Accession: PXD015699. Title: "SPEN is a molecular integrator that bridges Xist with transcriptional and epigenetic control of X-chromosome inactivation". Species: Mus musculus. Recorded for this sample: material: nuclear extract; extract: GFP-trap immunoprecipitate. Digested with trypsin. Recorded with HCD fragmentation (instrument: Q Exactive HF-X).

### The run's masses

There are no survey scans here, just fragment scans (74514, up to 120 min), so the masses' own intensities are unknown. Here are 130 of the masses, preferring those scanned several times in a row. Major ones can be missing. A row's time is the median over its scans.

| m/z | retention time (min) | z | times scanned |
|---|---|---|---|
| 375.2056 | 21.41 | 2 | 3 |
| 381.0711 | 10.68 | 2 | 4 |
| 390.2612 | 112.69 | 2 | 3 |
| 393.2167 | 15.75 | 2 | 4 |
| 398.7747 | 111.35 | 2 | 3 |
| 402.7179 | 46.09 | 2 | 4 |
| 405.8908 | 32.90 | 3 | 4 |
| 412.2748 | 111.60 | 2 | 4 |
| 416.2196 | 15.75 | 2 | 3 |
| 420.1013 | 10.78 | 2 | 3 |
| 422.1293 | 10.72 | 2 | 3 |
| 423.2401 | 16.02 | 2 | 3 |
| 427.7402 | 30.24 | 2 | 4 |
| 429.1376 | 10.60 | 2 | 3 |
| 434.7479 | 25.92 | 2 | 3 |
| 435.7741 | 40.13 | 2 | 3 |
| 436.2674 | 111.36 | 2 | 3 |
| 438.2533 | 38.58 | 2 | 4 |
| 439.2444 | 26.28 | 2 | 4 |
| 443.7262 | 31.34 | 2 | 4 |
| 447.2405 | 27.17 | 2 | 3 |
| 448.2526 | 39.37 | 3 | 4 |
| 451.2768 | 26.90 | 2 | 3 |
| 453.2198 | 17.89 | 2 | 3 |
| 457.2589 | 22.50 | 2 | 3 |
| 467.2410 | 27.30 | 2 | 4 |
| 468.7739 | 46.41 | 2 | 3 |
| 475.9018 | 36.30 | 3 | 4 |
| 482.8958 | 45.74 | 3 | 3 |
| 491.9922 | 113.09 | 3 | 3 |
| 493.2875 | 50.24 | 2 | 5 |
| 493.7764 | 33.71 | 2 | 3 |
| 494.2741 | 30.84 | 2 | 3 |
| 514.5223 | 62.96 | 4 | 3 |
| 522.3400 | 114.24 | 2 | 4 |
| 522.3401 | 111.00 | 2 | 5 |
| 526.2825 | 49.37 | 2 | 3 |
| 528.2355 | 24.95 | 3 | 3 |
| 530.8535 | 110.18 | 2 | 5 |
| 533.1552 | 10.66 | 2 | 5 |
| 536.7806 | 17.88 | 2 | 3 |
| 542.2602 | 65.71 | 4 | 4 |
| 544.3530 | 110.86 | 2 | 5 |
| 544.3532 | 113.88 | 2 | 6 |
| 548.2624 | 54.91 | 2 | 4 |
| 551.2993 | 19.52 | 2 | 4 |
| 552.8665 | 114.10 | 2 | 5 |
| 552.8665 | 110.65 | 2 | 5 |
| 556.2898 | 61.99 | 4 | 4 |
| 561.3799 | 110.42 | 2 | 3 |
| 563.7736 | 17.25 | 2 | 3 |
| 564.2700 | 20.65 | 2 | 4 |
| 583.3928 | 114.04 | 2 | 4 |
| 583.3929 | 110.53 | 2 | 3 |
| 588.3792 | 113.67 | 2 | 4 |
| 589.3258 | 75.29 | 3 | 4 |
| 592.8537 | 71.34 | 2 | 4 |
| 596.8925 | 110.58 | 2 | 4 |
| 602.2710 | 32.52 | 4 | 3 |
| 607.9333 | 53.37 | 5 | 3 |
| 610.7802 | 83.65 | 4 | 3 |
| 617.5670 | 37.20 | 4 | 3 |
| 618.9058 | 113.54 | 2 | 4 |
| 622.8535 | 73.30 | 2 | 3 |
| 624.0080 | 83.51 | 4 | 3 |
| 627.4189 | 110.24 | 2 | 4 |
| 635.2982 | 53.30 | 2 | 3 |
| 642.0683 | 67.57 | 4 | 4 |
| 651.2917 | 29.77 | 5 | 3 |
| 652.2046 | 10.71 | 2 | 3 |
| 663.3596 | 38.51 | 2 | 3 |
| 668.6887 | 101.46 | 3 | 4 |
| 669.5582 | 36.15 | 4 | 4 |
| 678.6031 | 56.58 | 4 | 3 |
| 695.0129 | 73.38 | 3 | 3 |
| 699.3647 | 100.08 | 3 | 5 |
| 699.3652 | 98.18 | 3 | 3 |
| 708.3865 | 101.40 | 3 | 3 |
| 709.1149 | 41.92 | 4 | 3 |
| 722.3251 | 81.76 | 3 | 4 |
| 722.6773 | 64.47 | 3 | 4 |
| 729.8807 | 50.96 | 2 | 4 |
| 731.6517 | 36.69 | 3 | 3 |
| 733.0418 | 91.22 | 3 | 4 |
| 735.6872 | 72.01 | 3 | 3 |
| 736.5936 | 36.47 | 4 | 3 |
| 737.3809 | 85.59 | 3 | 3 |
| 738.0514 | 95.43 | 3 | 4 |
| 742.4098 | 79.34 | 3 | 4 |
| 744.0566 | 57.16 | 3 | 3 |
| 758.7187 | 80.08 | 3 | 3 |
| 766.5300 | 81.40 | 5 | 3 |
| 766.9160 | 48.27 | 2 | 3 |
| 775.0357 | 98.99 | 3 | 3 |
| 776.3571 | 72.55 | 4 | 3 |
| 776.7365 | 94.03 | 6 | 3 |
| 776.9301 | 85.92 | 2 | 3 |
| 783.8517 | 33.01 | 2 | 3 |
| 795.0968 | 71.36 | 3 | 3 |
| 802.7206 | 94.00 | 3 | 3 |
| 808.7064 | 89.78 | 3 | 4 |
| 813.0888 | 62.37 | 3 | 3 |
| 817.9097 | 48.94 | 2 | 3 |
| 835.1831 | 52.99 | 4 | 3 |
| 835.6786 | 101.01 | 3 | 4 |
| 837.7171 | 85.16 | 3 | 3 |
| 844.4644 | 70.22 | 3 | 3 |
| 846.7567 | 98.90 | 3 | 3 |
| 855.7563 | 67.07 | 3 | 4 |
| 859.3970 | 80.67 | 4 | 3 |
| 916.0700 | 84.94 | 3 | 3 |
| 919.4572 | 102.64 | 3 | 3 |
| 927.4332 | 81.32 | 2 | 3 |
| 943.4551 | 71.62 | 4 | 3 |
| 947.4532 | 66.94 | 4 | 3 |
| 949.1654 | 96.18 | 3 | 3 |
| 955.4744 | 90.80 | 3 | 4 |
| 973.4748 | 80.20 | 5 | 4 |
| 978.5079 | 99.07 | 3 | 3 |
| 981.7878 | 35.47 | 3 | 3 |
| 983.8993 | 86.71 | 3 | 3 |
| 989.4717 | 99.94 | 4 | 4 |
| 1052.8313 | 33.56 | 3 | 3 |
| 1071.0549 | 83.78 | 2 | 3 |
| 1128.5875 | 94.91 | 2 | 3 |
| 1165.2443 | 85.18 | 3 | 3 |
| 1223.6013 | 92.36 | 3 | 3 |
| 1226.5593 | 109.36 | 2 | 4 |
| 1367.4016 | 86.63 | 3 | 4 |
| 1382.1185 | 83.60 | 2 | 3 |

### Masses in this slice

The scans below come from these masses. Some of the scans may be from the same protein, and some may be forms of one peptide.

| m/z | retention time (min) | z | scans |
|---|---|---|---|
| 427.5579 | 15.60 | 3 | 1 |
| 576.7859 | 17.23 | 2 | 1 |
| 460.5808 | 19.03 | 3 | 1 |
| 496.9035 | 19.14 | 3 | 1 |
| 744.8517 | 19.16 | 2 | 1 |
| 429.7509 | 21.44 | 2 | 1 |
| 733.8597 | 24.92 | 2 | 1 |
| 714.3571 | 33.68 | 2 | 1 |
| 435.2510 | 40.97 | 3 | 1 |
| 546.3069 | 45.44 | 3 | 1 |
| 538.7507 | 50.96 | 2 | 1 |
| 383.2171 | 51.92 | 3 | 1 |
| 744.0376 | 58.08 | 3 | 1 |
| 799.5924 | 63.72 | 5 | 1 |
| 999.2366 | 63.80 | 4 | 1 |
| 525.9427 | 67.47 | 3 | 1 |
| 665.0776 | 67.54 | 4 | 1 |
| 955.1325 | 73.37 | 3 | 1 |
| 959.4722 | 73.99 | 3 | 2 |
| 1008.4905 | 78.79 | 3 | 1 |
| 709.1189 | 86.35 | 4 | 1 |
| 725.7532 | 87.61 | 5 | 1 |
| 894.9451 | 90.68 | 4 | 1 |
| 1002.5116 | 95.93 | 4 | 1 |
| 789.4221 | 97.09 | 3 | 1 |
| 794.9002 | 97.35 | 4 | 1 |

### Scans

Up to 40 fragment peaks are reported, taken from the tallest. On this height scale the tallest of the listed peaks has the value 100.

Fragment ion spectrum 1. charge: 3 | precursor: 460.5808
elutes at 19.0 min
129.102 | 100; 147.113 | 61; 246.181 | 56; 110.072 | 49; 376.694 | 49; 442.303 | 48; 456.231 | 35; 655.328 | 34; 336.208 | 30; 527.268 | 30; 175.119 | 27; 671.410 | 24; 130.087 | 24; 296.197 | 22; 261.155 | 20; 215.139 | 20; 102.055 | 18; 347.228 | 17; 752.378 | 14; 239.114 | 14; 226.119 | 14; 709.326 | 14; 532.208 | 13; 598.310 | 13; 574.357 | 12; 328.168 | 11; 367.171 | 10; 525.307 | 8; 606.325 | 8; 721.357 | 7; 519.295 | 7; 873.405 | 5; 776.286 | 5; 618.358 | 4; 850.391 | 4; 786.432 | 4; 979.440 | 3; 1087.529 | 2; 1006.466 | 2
Peak assignments:
102.055 immonium E
110.072 immonium H
129.102 y1-H2O+
130.087 y1-NH3+
147.113 y1+
239.114 b4-H2O++
246.181 y2+
336.208 y6++
367.171 b3+
525.307 internal PEAKV
574.357 y5+
671.410 y6+
709.326 b6+
786.432 y7+
1006.466 b9+
Best match: TQHQVDPEAKVK, 0.99

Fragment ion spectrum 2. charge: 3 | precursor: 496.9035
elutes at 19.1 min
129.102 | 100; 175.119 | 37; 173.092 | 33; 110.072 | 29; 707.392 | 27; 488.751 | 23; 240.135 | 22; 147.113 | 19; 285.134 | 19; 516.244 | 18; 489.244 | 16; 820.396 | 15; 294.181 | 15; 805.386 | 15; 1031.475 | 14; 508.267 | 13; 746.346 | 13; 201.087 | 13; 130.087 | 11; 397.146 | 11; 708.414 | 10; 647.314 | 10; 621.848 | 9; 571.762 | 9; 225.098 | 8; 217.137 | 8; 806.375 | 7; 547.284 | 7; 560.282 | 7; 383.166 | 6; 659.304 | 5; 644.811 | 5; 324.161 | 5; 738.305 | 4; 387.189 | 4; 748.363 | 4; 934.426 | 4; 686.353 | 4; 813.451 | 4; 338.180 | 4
Peak assignments:
110.072 immonium H
129.102 y1-H2O+
130.087 y1-NH3+
147.113 y1+
173.092 a2+
201.087 b2+
294.181 y2+
324.161 y5++
383.166 internal GTSH
387.189 internal EKE
516.244 y9++
560.282 y4+
571.762 y10-H2O++
644.811 y11++
647.314 y5+
748.363 y6+
805.386 y7+
934.426 y8+
1031.475 y9+
Best match: AEKEPEGTSHEFK, 0.99

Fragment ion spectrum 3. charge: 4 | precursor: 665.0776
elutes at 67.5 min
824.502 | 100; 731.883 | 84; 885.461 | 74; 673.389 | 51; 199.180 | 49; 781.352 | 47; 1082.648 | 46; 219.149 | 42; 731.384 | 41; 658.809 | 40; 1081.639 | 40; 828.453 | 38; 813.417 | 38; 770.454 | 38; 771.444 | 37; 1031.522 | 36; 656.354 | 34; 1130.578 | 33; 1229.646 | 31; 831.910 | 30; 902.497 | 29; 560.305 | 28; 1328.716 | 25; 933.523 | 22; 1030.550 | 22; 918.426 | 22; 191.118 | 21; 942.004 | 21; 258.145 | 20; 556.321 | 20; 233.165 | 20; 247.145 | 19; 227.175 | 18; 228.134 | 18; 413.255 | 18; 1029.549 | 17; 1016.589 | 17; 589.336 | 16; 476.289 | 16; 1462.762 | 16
Peak assignments:
258.145 y2-H2O+
560.305 y5+
658.809 b11++
673.389 y6+
781.352 b14++
Best match: VLIEHHEEAEEMGGYFIINGIEK, 0.60

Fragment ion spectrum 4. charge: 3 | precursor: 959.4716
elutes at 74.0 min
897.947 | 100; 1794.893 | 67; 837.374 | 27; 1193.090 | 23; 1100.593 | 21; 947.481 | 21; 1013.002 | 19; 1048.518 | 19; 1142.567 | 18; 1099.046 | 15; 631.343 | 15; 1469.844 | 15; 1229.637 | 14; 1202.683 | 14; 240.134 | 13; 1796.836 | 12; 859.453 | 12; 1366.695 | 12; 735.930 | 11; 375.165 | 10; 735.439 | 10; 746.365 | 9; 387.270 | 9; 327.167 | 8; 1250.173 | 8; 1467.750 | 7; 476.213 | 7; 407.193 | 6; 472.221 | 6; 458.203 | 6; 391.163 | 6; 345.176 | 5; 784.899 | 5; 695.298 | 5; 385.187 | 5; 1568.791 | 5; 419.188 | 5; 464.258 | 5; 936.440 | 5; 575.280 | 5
Peak assignments:
240.134 b3-H2O+
327.167 b4-H2O+
345.176 b4+
387.270 y3+
391.163 internal STAM
407.193 internal ASFT
575.280 b6-H2O+
631.343 y5+
695.298 internal PETTHE
746.365 y6+
784.899 y14++
859.453 y7+
897.947 y16++
947.481 y17++
1013.002 y18++
1048.518 y19++
1099.046 y20++
1100.593 y10+
1142.567 y21++
1193.090 y22++
1229.637 y11+
1366.695 y12+
1467.750 y13+
1568.791 y14+
1794.893 y16+
Best match: VSASFTSTAMVPETTHEAAVIDEDVLR, 0.99

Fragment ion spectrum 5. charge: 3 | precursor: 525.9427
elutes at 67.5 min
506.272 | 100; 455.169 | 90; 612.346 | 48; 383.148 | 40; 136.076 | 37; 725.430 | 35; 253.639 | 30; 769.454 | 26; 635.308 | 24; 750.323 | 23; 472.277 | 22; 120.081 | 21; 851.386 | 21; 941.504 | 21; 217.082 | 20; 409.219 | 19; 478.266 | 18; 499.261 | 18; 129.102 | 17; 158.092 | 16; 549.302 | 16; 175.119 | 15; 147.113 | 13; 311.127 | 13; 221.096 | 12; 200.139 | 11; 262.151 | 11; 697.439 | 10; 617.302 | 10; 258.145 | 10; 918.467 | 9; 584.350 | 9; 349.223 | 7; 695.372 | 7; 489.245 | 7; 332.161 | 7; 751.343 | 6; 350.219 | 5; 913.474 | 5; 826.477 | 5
Peak assignments:
120.081 immonium F
158.092 y1-NH3+
175.119 y1+
200.139 a2+
217.082 internal TD
253.639 y4++
262.151 y2+
332.161 internal PFS
409.219 y3+
489.245 y4-NH3+
499.261 b4+
506.272 y4+
584.350 a5+
612.346 b5+
617.302 y5-H2O+
635.308 y5+
697.439 a6+
725.430 b6+
826.477 b7+
851.386 y7+
941.504 b8+
Best match: NLRDLLTDEPFSR, 0.99

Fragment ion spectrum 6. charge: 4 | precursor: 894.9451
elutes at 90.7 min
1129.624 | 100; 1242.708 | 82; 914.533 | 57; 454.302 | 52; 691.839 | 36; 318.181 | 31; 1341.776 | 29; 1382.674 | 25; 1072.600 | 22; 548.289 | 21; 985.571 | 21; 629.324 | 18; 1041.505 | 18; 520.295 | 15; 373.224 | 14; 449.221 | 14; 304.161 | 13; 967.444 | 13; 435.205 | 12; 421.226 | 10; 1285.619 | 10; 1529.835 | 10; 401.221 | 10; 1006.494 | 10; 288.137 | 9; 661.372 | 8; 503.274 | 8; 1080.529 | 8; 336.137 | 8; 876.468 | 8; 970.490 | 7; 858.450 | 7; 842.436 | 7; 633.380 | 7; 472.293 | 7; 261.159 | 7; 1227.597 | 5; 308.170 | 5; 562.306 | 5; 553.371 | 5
Peak assignments:
304.161 y2+
308.170 b3+
691.839 y11++
1041.505 y8+
1285.619 y10+
1382.674 y11+
Best match: AHVDSFNYAALEGLSHAVQAIPPFEFAFKDER, 0.60
Probable co-eluting peptide: LFGMVLGSAPYTVPLPK [z=2] - b2+ 261.159, b3+ 318.181, b4+ 449.221, y4+ 454.302, b5+ 548.289, y5+ 553.371, b6+ 661.372, b9+ 876.468, y8+ 914.533, y9+ 985.571, y10+ 1072.600, y11+ 1129.624, y12+ 1242.708, y13+ 1341.776, y15+ 1529.835

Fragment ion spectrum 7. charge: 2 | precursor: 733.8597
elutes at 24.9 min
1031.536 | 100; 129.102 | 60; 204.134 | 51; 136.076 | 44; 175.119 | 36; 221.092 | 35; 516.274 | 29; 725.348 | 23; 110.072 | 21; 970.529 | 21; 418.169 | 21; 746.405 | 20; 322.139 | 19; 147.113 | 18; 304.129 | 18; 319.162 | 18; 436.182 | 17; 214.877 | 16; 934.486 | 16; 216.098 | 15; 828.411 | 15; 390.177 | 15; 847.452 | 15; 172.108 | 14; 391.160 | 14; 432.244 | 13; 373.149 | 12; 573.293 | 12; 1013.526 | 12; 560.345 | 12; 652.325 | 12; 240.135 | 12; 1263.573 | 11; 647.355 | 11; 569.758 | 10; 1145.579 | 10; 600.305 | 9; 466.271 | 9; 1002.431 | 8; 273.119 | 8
Peak assignments:
129.102 y1-H2O+
136.076 immonium Y
147.113 y1+
204.134 y2+
216.098 internal TN
221.092 b2+
273.119 internal GTN
304.129 b3-H2O+
319.162 y3+
322.139 b3+
418.169 b4-H2O+
432.244 y4+
436.182 b4+
516.274 y10++
560.345 y5+
573.293 y11++
652.325 y13++
725.348 p-NH3++
746.405 y7+
847.452 y8+
934.486 y9+
1013.526 y10-H2O+
1031.536 y10+
1145.579 y11+
1263.573 b12+
Best match: YGTNPSTGEKLDGK, 0.99

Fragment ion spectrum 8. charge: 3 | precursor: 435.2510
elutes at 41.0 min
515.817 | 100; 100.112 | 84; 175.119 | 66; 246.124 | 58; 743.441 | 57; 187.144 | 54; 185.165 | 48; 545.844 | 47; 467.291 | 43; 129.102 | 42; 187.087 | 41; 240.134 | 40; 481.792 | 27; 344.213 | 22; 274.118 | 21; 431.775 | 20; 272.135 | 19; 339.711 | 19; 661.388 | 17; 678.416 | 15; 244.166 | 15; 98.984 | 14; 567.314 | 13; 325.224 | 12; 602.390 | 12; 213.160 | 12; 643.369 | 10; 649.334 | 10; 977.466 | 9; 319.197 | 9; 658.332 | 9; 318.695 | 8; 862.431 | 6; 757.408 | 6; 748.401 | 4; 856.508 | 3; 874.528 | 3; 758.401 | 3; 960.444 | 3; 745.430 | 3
Peak assignments:
175.119 y1+
240.134 internal PAA
246.124 a2+
274.118 b2+
339.711 y5++
344.213 y9+++
431.775 y7++
467.291 y8++
515.817 y9++
661.388 y5-NH3+
678.416 y5+
Best match: SWPAAIPHLRR, 0.99

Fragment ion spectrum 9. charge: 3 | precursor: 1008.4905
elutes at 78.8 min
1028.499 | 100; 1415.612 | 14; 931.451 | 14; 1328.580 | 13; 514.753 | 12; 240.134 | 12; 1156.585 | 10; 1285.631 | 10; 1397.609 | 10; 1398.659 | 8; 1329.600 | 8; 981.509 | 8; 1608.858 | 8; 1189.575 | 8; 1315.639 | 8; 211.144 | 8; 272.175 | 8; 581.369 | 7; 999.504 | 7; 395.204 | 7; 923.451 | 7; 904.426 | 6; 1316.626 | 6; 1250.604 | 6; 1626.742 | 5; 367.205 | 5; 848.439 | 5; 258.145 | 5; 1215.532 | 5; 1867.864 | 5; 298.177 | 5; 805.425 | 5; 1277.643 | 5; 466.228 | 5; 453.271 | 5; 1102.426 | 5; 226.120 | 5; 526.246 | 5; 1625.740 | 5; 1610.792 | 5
Peak assignments:
211.144 internal PL
240.134 b3-H2O+
258.145 b3+
298.177 internal LSP
395.204 b4+
453.271 internal PLLE
466.228 y8++
514.753 y9++
581.369 internal PLLEK
848.439 y15++
931.451 y8+
1028.499 y9+
1102.426 b11+
1156.585 y10+
1285.631 y11+
1315.639 b25-NH3++
1328.580 b13+
1397.609 b14-H2O+
1415.612 b14+
1608.858 y14+
1625.740 b16+
1626.742 b16+ isotope
1867.864 b18+
Best match: SVAHM[Oxidation]CVE[Dehydrated]CGSLLSPLLEKPPPSWSAMR, 0.20 / SVAHM[Oxidation]CVECGS[Dehydrated]LLSPLLEKPPPSWSAMR, 0.15
The peaks do not settle the modification site.

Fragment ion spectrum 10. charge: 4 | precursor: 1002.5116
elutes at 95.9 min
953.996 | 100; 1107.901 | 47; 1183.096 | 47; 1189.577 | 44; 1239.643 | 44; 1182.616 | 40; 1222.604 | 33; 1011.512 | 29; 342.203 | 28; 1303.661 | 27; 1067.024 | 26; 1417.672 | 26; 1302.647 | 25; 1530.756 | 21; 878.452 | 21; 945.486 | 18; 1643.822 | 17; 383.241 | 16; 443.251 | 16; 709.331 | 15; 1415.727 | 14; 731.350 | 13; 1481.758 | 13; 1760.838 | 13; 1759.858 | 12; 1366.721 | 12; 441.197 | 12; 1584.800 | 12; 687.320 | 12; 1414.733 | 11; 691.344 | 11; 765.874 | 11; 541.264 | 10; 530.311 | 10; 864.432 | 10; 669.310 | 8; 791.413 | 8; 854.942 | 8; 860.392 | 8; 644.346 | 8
Peak assignments:
342.203 b3+
383.241 y3+
443.251 b4+
530.311 y4+
541.264 internal PTNLD
669.310 b6-H2O+
687.320 b6+
709.331 b12++
731.350 internal PFSRQD
765.874 b13++
791.413 y6+
854.942 y14++
864.432 b15-NH3++
878.452 y7+
945.486 y16-NH3++
953.996 y16++
1011.512 y17++
1067.024 y18-NH3++
1182.616 y20++
1222.604 y31+++
1302.647 b11+
1303.661 b11+ isotope
1366.721 y11+
1417.672 b12+
1481.758 y12+
1530.756 b13+
1643.822 b14+
Best match: DLLTDEPFSRQDIITLQDPTNLDKFNVSNFFHVK, 0.90

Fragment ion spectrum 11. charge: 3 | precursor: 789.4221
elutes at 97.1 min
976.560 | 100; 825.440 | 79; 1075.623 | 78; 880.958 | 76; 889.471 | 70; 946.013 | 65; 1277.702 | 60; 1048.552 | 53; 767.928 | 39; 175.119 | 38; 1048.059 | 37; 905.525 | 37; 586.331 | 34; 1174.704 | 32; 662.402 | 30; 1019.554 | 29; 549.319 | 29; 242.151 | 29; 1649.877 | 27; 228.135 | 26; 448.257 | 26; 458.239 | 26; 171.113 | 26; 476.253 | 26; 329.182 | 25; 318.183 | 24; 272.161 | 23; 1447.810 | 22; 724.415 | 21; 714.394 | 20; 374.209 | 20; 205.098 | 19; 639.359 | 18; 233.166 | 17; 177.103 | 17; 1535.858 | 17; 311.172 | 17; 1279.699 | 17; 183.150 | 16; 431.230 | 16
Peak assignments:
171.113 internal GL
175.119 y1+
177.103 internal GF-CO
205.098 internal GF
228.135 internal LN
242.151 internal LQ
272.161 b3+
311.172 b4-H2O+
318.183 internal LGF
329.182 b4+
448.257 a5+
458.239 b5-H2O+
476.253 b5+
549.319 y4+
639.359 y11++
662.402 y5+
724.415 y13++
767.928 y14++
825.440 y15++
880.958 y16-NH3++
889.471 y16++
905.525 y7+
946.013 y17++
976.560 y8+
1019.554 y18++
1048.059 y19++
1048.552 y19++ isotope
1075.623 y9+
1174.704 y10+
1277.702 y11+
1447.810 y13+
1649.877 y15+
Best match: TGLGFLQDSGLCVVADKLNFLR, 0.99

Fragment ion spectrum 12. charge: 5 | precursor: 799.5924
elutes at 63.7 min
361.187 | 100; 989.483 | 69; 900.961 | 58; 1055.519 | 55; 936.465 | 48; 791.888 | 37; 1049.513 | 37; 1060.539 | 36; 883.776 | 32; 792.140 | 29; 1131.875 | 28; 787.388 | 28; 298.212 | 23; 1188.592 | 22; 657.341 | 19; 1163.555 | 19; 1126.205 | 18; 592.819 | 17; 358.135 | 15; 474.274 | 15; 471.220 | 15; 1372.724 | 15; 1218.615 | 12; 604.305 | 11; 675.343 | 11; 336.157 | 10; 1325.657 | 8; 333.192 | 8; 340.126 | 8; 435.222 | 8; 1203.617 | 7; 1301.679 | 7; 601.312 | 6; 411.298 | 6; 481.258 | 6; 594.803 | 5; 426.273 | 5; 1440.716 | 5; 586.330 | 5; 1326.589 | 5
Peak assignments:
333.192 y3+
358.135 internal QGGD
361.187 b3+
474.274 b4+
592.819 y10++
657.341 y11++
883.776 y23+++
900.961 y15++
936.465 y25+++
1203.617 y20++
Best match: NFVIQGGDPTGTGTGGESFWGKPFKDEFRPNLSHTGR, 0.90

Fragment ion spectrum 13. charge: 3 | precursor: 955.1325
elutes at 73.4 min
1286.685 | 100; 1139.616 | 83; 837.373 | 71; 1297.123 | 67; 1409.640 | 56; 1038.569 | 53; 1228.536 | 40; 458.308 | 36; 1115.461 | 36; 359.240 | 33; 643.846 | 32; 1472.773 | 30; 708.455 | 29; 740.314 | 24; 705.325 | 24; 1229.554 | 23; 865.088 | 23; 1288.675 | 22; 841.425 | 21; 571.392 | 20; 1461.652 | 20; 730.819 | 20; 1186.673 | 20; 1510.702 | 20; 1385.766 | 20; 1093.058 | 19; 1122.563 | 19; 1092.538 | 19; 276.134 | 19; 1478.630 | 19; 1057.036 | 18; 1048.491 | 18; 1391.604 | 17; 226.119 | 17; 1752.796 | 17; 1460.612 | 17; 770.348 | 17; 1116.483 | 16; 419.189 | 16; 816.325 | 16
Peak assignments:
359.240 y3+
458.308 y4+
571.392 y5+
643.846 y11++
708.455 y6+
730.819 b13-H2O++
816.325 b7+
1038.569 y9+
1093.058 y19++
1115.461 b10+
1139.616 y10+
1228.536 b11+
1286.685 y11+
1385.766 y12+
1391.604 b12+
1460.612 b13-H2O+
1472.773 y13+
1478.630 b13+
Best match: NSEGQYHCPVLYSVFTDNTHIVAIR, 0.99

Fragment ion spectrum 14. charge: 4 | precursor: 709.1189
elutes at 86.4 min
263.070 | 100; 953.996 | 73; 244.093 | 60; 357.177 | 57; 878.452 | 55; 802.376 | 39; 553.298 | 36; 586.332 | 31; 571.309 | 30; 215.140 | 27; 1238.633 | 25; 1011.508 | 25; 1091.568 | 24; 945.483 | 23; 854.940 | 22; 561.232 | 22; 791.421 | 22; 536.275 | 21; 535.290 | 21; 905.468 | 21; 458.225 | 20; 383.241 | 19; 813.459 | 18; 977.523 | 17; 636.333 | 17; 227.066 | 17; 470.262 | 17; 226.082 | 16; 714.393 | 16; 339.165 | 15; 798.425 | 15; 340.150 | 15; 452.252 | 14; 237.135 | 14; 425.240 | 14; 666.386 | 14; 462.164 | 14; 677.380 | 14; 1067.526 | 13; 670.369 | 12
Against scan 10, this peptide measures about 1173.57 Da lighter. Shared peaks include scan 10's y3+, y6+, y7+, y14++, y16++ and y17++. Moved by the same mass: scan 10's b13+ to 357.177 (b3+ here), b14+ to 470.262 (b4+ here).
Peak assignments:
215.140 internal IT
226.082 b2-H2O+
227.066 b2-NH3+
237.135 internal HV
244.093 b2+
339.165 b3-H2O+
340.150 b3-NH3+
357.177 b3+
383.241 y3+
452.252 b4-H2O+
458.225 internal TLQD
470.262 b4+
553.298 b5-H2O+
571.309 b5+
636.333 y16+++
666.386 b6-H2O+
677.380 y5+
791.421 y6+
798.425 b14++
854.940 y14++
878.452 y7+
905.468 y15++
945.483 y16-NH3++
953.996 y16++
977.523 y8+
1011.508 y17++
1091.568 y9+
1238.633 y10+
Best match: QDIITLQDPTNLDKFNVSNFFHVK, 0.99

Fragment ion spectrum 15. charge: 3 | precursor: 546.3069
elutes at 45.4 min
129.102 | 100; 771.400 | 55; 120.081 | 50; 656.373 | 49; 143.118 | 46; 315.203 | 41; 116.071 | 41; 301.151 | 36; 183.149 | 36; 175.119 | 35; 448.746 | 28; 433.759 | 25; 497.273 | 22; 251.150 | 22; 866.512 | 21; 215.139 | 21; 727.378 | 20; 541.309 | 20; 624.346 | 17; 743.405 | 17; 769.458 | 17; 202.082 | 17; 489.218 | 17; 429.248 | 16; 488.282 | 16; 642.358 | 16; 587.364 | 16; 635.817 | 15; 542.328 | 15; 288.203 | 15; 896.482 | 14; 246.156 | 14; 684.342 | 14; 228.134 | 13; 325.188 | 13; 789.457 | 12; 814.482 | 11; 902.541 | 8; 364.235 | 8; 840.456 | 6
Peak assignments:
129.102 a2+
228.134 internal LN
315.203 y3+
325.188 internal PLN
429.248 y4+
433.759 y8++
541.309 b5+
542.328 y5+
624.346 b6-H2O+
642.358 b6+
656.373 y6+
743.405 a7+
769.458 y7+
771.400 b7+
866.512 y8+
Best match: GVREVTEPLNLNPAK, 0.99

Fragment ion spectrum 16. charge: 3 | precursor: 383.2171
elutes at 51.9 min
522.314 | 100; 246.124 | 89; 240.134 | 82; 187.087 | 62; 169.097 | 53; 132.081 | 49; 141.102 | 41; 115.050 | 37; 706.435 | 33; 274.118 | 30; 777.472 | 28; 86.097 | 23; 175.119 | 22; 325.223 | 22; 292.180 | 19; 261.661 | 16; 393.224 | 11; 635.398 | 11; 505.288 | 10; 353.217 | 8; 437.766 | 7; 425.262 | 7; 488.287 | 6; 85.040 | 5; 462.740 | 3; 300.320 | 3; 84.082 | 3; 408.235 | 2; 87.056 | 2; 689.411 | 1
Compared with scan 8, this peptide measures about 156.10 Da lighter. The peaks in common include that scan's b2+ and y1+. Moved by the same mass, divided by the ion's charge: scan 8's y5+ to 522.314 (y4+ here), y5++ to 261.661 (y4++ here), y9++ to 437.766 (y8++ here), y9+++ to 292.180 (y8+++ here).
Peak assignments:
86.097 immonium L/I
141.102 internal PA-CO
169.097 internal PA
175.119 y1+
240.134 internal PAA
246.124 a2+
261.661 y4++
274.118 b2+
292.180 y8+++
353.217 internal PAAI
408.235 y3-NH3+
425.262 y3+
437.766 y8++
505.288 y4-NH3+
522.314 y4+
635.398 y5+
689.411 y6-NH3+
706.435 y6+
777.472 y7+
Best match: SWPAAIPHLR, 0.99

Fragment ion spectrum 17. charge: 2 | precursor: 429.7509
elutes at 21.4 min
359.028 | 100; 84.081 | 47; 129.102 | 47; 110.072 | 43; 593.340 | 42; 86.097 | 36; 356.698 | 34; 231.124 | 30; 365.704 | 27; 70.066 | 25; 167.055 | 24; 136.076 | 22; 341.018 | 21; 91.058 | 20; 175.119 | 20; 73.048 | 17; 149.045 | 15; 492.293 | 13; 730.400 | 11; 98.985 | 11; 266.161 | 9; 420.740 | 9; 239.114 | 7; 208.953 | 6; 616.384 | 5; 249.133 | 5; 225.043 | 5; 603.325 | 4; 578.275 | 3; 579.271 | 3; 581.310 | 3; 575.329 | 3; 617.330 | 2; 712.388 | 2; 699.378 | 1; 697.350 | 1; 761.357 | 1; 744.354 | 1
Peak assignments:
84.081 immonium K-NH3
86.097 immonium L/I
110.072 immonium H
175.119 y1+
249.133 b2-NH3+
266.161 b2+
356.698 y6-H2O++
365.704 y6++
492.293 y4+
575.329 y5-H2O+
593.340 y5+
712.388 y6-H2O+
730.400 y6+
Best match: KHTIFGR, 0.99

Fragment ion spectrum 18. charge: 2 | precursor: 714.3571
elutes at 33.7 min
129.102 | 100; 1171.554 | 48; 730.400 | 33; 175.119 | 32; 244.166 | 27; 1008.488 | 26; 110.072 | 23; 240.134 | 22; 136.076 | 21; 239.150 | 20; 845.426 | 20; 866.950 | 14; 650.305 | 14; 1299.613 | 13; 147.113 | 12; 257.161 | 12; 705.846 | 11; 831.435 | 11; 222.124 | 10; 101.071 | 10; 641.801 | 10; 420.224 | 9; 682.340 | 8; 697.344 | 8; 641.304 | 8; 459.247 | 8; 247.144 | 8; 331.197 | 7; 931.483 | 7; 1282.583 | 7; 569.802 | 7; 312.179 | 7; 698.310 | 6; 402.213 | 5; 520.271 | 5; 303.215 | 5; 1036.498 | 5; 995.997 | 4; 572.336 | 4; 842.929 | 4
Peak assignments:
101.071 immonium Q
110.072 immonium H
136.076 immonium Y
175.119 y1+
239.150 b2-H2O+
240.134 b2-NH3+
257.161 b2+
312.179 y2+
402.213 b3-H2O+
420.224 b3+
459.247 y3+
572.336 y4+
641.304 y10-H2O++
641.801 y10-NH3++
650.305 y10++
698.310 b5+
705.846 p-NH3++
730.400 y6+
845.426 y7+
1008.488 y8+
1171.554 y9+
1282.583 y10-NH3+
1299.613 y10+
Best match: KQYYDGTIFHR, 0.99

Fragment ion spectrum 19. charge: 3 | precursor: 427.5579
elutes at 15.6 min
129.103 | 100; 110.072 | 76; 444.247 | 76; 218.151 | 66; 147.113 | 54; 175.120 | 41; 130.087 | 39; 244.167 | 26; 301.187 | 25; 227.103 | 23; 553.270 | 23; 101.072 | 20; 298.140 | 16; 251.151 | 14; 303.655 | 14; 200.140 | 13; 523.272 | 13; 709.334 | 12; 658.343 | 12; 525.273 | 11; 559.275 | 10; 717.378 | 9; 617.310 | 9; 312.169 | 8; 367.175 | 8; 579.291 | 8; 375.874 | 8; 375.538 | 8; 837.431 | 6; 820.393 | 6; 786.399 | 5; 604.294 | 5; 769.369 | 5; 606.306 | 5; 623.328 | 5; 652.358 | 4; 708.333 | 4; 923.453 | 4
Peak assignments:
101.072 immonium Q
110.072 immonium H
129.103 y1-H2O+
130.087 y1-NH3+
147.113 y1+
200.140 y2-H2O+
218.151 y2+
227.103 internal PE
298.140 internal PEA
303.655 b5-NH3++
312.169 b5++
367.175 internal TQH
444.247 y4+
559.275 y5+
606.306 b5-NH3+
623.328 b5+
658.343 y6+
769.369 y7-NH3+
786.399 y7+
820.393 b7-NH3+
837.431 b7+
923.453 y8+
Best match: KTQHQVDPEAK, 0.99

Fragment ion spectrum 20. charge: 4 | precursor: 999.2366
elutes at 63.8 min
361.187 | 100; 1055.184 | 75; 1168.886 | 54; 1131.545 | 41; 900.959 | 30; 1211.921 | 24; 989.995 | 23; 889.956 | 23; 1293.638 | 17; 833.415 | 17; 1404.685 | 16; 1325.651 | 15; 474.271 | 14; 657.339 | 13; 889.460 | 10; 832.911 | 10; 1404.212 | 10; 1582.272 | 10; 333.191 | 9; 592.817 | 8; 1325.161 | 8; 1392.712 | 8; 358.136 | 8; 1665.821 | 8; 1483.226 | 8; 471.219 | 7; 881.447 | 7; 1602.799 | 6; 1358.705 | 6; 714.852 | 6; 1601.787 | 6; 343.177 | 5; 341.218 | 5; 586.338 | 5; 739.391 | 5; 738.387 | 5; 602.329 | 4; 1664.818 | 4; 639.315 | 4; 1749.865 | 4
Same neutral mass as scan 12, at another charge and at about the same time. The peaks in common include that scan's b3+, b4+, y3+, y10++, y11++ and y15++.
Peak assignments:
333.191 y3+
341.218 internal VIQ
343.177 b3-H2O+
358.136 internal QGGD
361.187 b3+
474.271 b4+
592.817 y10++
602.329 b5+
657.339 y11++
714.852 y12++
881.447 y8+
900.959 y15++
1055.184 y29+++
1131.545 y32+++
1211.921 y34+++
1325.161 y23++
1483.226 y27++
1582.272 y29++
Best match: NFVIQGGDPTGTGTGGESFWGKPFKDEFRPNLSHTGR, 0.90

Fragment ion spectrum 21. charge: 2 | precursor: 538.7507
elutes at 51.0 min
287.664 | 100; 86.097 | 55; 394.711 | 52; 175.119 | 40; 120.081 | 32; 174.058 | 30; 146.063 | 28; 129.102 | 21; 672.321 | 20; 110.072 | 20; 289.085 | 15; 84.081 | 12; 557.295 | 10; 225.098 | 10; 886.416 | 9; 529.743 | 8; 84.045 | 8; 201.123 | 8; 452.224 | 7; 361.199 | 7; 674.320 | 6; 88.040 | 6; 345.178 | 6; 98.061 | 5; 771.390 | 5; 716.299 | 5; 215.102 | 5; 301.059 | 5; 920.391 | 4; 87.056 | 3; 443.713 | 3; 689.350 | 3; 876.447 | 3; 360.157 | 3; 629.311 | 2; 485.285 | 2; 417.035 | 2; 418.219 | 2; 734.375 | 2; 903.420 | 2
Peak assignments:
88.040 immonium D
146.063 a1+
174.058 b1+
175.119 y1+
215.102 internal DV
287.664 y4++
289.085 b2+
345.178 y5++
360.157 a3+
361.199 y2+
394.711 y6++
443.713 y7-NH3++
452.224 y7++
529.743 p-H2O++
557.295 y4-NH3+
672.321 y5-NH3+
689.350 y5+
716.299 b6+
771.390 y6-NH3+
886.416 y7-NH3+
Best match: [Acetyl]-MDVDGRWR, 0.99

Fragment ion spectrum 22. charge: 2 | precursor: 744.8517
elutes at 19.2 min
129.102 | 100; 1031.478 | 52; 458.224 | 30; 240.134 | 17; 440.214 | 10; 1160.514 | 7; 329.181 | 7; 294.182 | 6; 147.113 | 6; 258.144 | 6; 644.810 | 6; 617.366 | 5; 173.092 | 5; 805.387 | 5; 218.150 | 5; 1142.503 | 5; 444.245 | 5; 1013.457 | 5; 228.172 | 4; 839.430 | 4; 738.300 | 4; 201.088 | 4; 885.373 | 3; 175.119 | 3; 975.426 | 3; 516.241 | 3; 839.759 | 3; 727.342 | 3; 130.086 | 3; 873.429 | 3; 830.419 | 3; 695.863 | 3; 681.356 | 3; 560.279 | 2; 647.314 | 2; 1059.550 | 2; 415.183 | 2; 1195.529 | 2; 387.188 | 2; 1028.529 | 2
The same neutral mass as scan 2, at another charge and at about the same time. The peaks in common include scan 2's y1+, y2+, y4+, y5+, y7+, y9+, y9++ and y11++.
Peak assignments:
129.102 y1-H2O+
130.086 y1-NH3+
147.113 y1+
173.092 a2+
201.088 b2+
240.134 internal EK-H2O
258.144 internal EK
294.182 y2+
329.181 b3+
387.188 internal EKE
440.214 b4-H2O+
458.224 b4+
516.241 y9++
560.279 y4+
644.810 y11++
647.314 y5+
805.387 y7+
1013.457 y9-H2O+
1031.478 y9+
1142.503 y10-H2O+
1160.514 y10+
1195.529 b11+
Best match: AEKEPEGTSHEFK, 0.99

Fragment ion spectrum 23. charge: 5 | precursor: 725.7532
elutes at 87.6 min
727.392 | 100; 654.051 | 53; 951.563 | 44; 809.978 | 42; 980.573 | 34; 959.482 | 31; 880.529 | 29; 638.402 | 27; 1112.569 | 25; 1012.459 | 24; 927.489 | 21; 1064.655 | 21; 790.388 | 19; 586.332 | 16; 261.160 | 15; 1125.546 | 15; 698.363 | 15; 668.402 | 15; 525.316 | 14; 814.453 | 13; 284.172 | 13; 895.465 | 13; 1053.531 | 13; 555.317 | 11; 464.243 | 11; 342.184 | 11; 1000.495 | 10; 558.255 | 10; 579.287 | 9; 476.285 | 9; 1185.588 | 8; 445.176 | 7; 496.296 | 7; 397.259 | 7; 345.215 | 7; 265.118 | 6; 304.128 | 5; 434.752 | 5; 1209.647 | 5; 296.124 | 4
Peak assignments:
345.215 y3+
464.243 y9++
790.388 y20+++
927.489 y9+
1012.459 b8+
1125.546 b9+
Best match: KYFDSELELMTYINENWDRLHPGELADTPK, 0.60
Probable co-eluting peptide: DTPMLPKDTILAELLQIHK [z=3] - y2+ 284.172, y3+ 397.259, b4+ 445.176, y4+ 525.316, b5+ 558.255, y5+ 638.402, y7+ 880.529, y8+ 951.563, b10+ 1112.569

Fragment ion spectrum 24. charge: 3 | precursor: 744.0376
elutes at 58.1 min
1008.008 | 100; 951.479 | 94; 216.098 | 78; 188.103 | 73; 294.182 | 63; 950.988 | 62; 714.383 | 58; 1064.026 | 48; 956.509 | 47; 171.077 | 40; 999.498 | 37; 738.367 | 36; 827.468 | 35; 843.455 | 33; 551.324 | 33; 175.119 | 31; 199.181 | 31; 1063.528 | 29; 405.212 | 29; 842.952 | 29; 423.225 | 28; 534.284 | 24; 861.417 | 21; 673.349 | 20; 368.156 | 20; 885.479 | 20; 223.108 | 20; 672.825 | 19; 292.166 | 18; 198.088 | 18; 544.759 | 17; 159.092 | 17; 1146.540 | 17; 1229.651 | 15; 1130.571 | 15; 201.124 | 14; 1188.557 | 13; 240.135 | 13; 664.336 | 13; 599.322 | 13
Peak assignments:
188.103 a2+
198.088 b2-H2O+
216.098 b2+
292.166 internal YK
294.182 y2+
405.212 y3-H2O+
423.225 y3+
551.324 y4+
714.383 y5+
738.367 p-NH3+++
827.468 y6+
842.952 y13++
843.455 y13++ isotope
950.988 y15++
956.509 y7+
999.498 y16-NH3++
1008.008 y16++
1146.540 b10+
Best match: NTNSETRETLQELYKEFK, 0.99

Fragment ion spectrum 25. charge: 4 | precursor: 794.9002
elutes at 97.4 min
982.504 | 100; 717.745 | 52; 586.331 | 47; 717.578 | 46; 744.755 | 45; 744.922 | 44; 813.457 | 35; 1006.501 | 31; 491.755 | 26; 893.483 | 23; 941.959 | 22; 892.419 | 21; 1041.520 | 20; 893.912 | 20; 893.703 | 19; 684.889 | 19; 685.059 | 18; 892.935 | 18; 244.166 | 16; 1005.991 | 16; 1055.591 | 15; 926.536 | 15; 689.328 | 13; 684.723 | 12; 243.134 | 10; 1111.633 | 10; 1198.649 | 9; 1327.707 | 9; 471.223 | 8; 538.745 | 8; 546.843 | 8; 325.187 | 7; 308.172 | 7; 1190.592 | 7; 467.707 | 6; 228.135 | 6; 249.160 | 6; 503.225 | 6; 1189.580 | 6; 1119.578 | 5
Peak assignments:
308.172 b3+
467.707 b8++
471.223 internal PPFE
491.755 y8++
503.225 b9++
538.745 b10++
689.328 internal PPFEFA
892.419 b17++
941.959 b18++
982.504 y8+
1005.991 b19++
1006.501 b19++ isotope
Best match: AHVDSFNYAALEGLSHAVQAIPPFEFAFK, 0.90

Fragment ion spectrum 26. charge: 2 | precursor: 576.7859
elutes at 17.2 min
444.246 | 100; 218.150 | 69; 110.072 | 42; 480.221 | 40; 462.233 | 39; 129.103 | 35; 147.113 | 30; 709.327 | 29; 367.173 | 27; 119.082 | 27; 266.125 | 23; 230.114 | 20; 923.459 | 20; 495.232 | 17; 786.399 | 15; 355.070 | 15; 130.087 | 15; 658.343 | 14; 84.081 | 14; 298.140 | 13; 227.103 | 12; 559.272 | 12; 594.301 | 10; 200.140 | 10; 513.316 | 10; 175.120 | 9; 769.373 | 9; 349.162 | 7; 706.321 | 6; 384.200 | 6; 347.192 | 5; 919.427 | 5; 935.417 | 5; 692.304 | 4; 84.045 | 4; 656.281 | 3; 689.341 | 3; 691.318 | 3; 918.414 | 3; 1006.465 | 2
Against scan 19, this peptide measures about 128.09 Da lighter. Shared peaks include scan 19's y1+, y2+, y4+, y5+, y6+, y7+ and y8+. Shifted by that mass: scan 19's b5+ to 495.232 (b4+ here), b7+ to 709.327 (b6+ here).
Peak assignments:
84.045 immonium E-H2O
84.081 immonium K-NH3
110.072 immonium H
129.103 y1-H2O+
130.087 y1-NH3+
147.113 y1+
200.140 y2-H2O+
218.150 y2+
227.103 internal PE
230.114 b2+
266.125 internal QH
298.140 internal PEA
347.192 y3+
349.162 b3-H2O+
367.173 b3+
444.246 y4+
462.233 y8++
480.221 internal HQVD
495.232 b4+
559.272 y5+
594.301 b5+
658.343 y6+
691.318 b6-H2O+
692.304 b6-NH3+
709.327 b6+
769.373 y7-NH3+
786.399 y7+
923.459 y8+
935.417 b8+
1006.465 b9+
Best match: TQHQVDPEAK, 0.99

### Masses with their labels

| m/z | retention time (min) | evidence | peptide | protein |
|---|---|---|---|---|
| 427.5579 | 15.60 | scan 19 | KTQHQVDPEAK | Ppil2 |
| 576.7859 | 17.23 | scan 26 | TQHQVDPEAK | Ppil2 |
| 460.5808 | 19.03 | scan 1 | TQHQVDPEAKVK | Ppil2 |
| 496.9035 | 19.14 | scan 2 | AEKEPEGTSHEFK | Mtf2 |
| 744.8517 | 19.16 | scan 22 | AEKEPEGTSHEFK | Mtf2 |
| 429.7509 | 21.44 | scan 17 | KHTIFGR | Ppil2 (or a close relative) |
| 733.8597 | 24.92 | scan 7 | YGTNPSTGEKLDGK | Ppil2 |
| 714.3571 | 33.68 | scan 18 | KQYYDGTIFHR | Ppil2 |
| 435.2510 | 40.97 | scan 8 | SWPAAIPHLRR | Mtf2 |
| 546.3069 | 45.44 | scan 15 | GVREVTEPLNLNPAK | Cmas |
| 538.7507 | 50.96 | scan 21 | [Acetyl]-MDVDGRWR | Polr1b |
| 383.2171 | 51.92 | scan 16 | SWPAAIPHLR | Mtf2 |
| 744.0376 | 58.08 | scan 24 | NTNSETRETLQELYKEFK | Ppil2 |
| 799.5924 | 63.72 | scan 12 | NFVIQGGDPTGTGTGGESFWGKPFKDEFRPNLSHTGR | Ppil2 |
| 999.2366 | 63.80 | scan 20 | NFVIQGGDPTGTGTGGESFWGKPFKDEFRPNLSHTGR | Ppil2 |
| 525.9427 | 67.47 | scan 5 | NLRDLLTDEPFSR | Ppil2 |
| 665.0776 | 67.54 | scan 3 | VLIEHHEEAEEMGGYFIINGIEK (uncertain) | Polr1b, if the peptide is right |
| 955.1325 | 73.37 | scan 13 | NSEGQYHCPVLYSVFTDNTHIVAIR | Ppil2 |
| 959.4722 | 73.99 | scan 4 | VSASFTSTAMVPETTHEAAVIDEDVLR | Ppil2 |
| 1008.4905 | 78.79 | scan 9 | SVAHM[Oxidation]CVE[Dehydrated]CGSLLSPLLEKPPPSWSAMR (only a guess) | Polr1b, if the peptide is right |
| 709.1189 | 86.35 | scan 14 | QDIITLQDPTNLDKFNVSNFFHVK | Ppil2 |
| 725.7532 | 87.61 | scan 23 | KYFDSELELMTYINENWDRLHPGELADTPK (uncertain) | Mtf2, if the peptide is right |
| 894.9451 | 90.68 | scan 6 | AHVDSFNYAALEGLSHAVQAIPPFEFAFKDER (uncertain) | Polr1b, if the peptide is right |
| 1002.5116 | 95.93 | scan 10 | DLLTDEPFSRQDIITLQDPTNLDKFNVSNFFHVK | Ppil2 |
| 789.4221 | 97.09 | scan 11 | TGLGFLQDSGLCVVADKLNFLR | Polr1b |
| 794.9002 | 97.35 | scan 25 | AHVDSFNYAALEGLSHAVQAIPPFEFAFK | Polr1b |

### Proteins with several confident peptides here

- Scans 1, 4, 5, 7, 10, 12, 13, 14, 17, 18, 19, 20, 24 and 26: 13 peptides of RING-type E3 ubiquitin-protein ligase PPIL2 (Ppil2, Q9D787). These scans cover residues 73-86, 96-120, 140-176, 199-216, 246-272, 313-323, 327-363, 393-399 and 451-463 of its 521 residues. 1 of the peptides could also come from a close relative.
- Scans 2, 8, 16 and 22: 3 peptides of Metal-response element-binding transcription factor 2 (Mtf2, Q02395). These scans cover residues 361-373 and 488-498 of its 593 residues. Scan 23 may belong here too.
- Scans 11, 21 and 25: 3 peptides of DNA-directed RNA polymerase I subunit RPA2 (Polr1b, P70700). These scans cover residues 1-8, 41-69 and 443-464 of its 1135 residues. Scans 3, 6 and 9 may belong here too.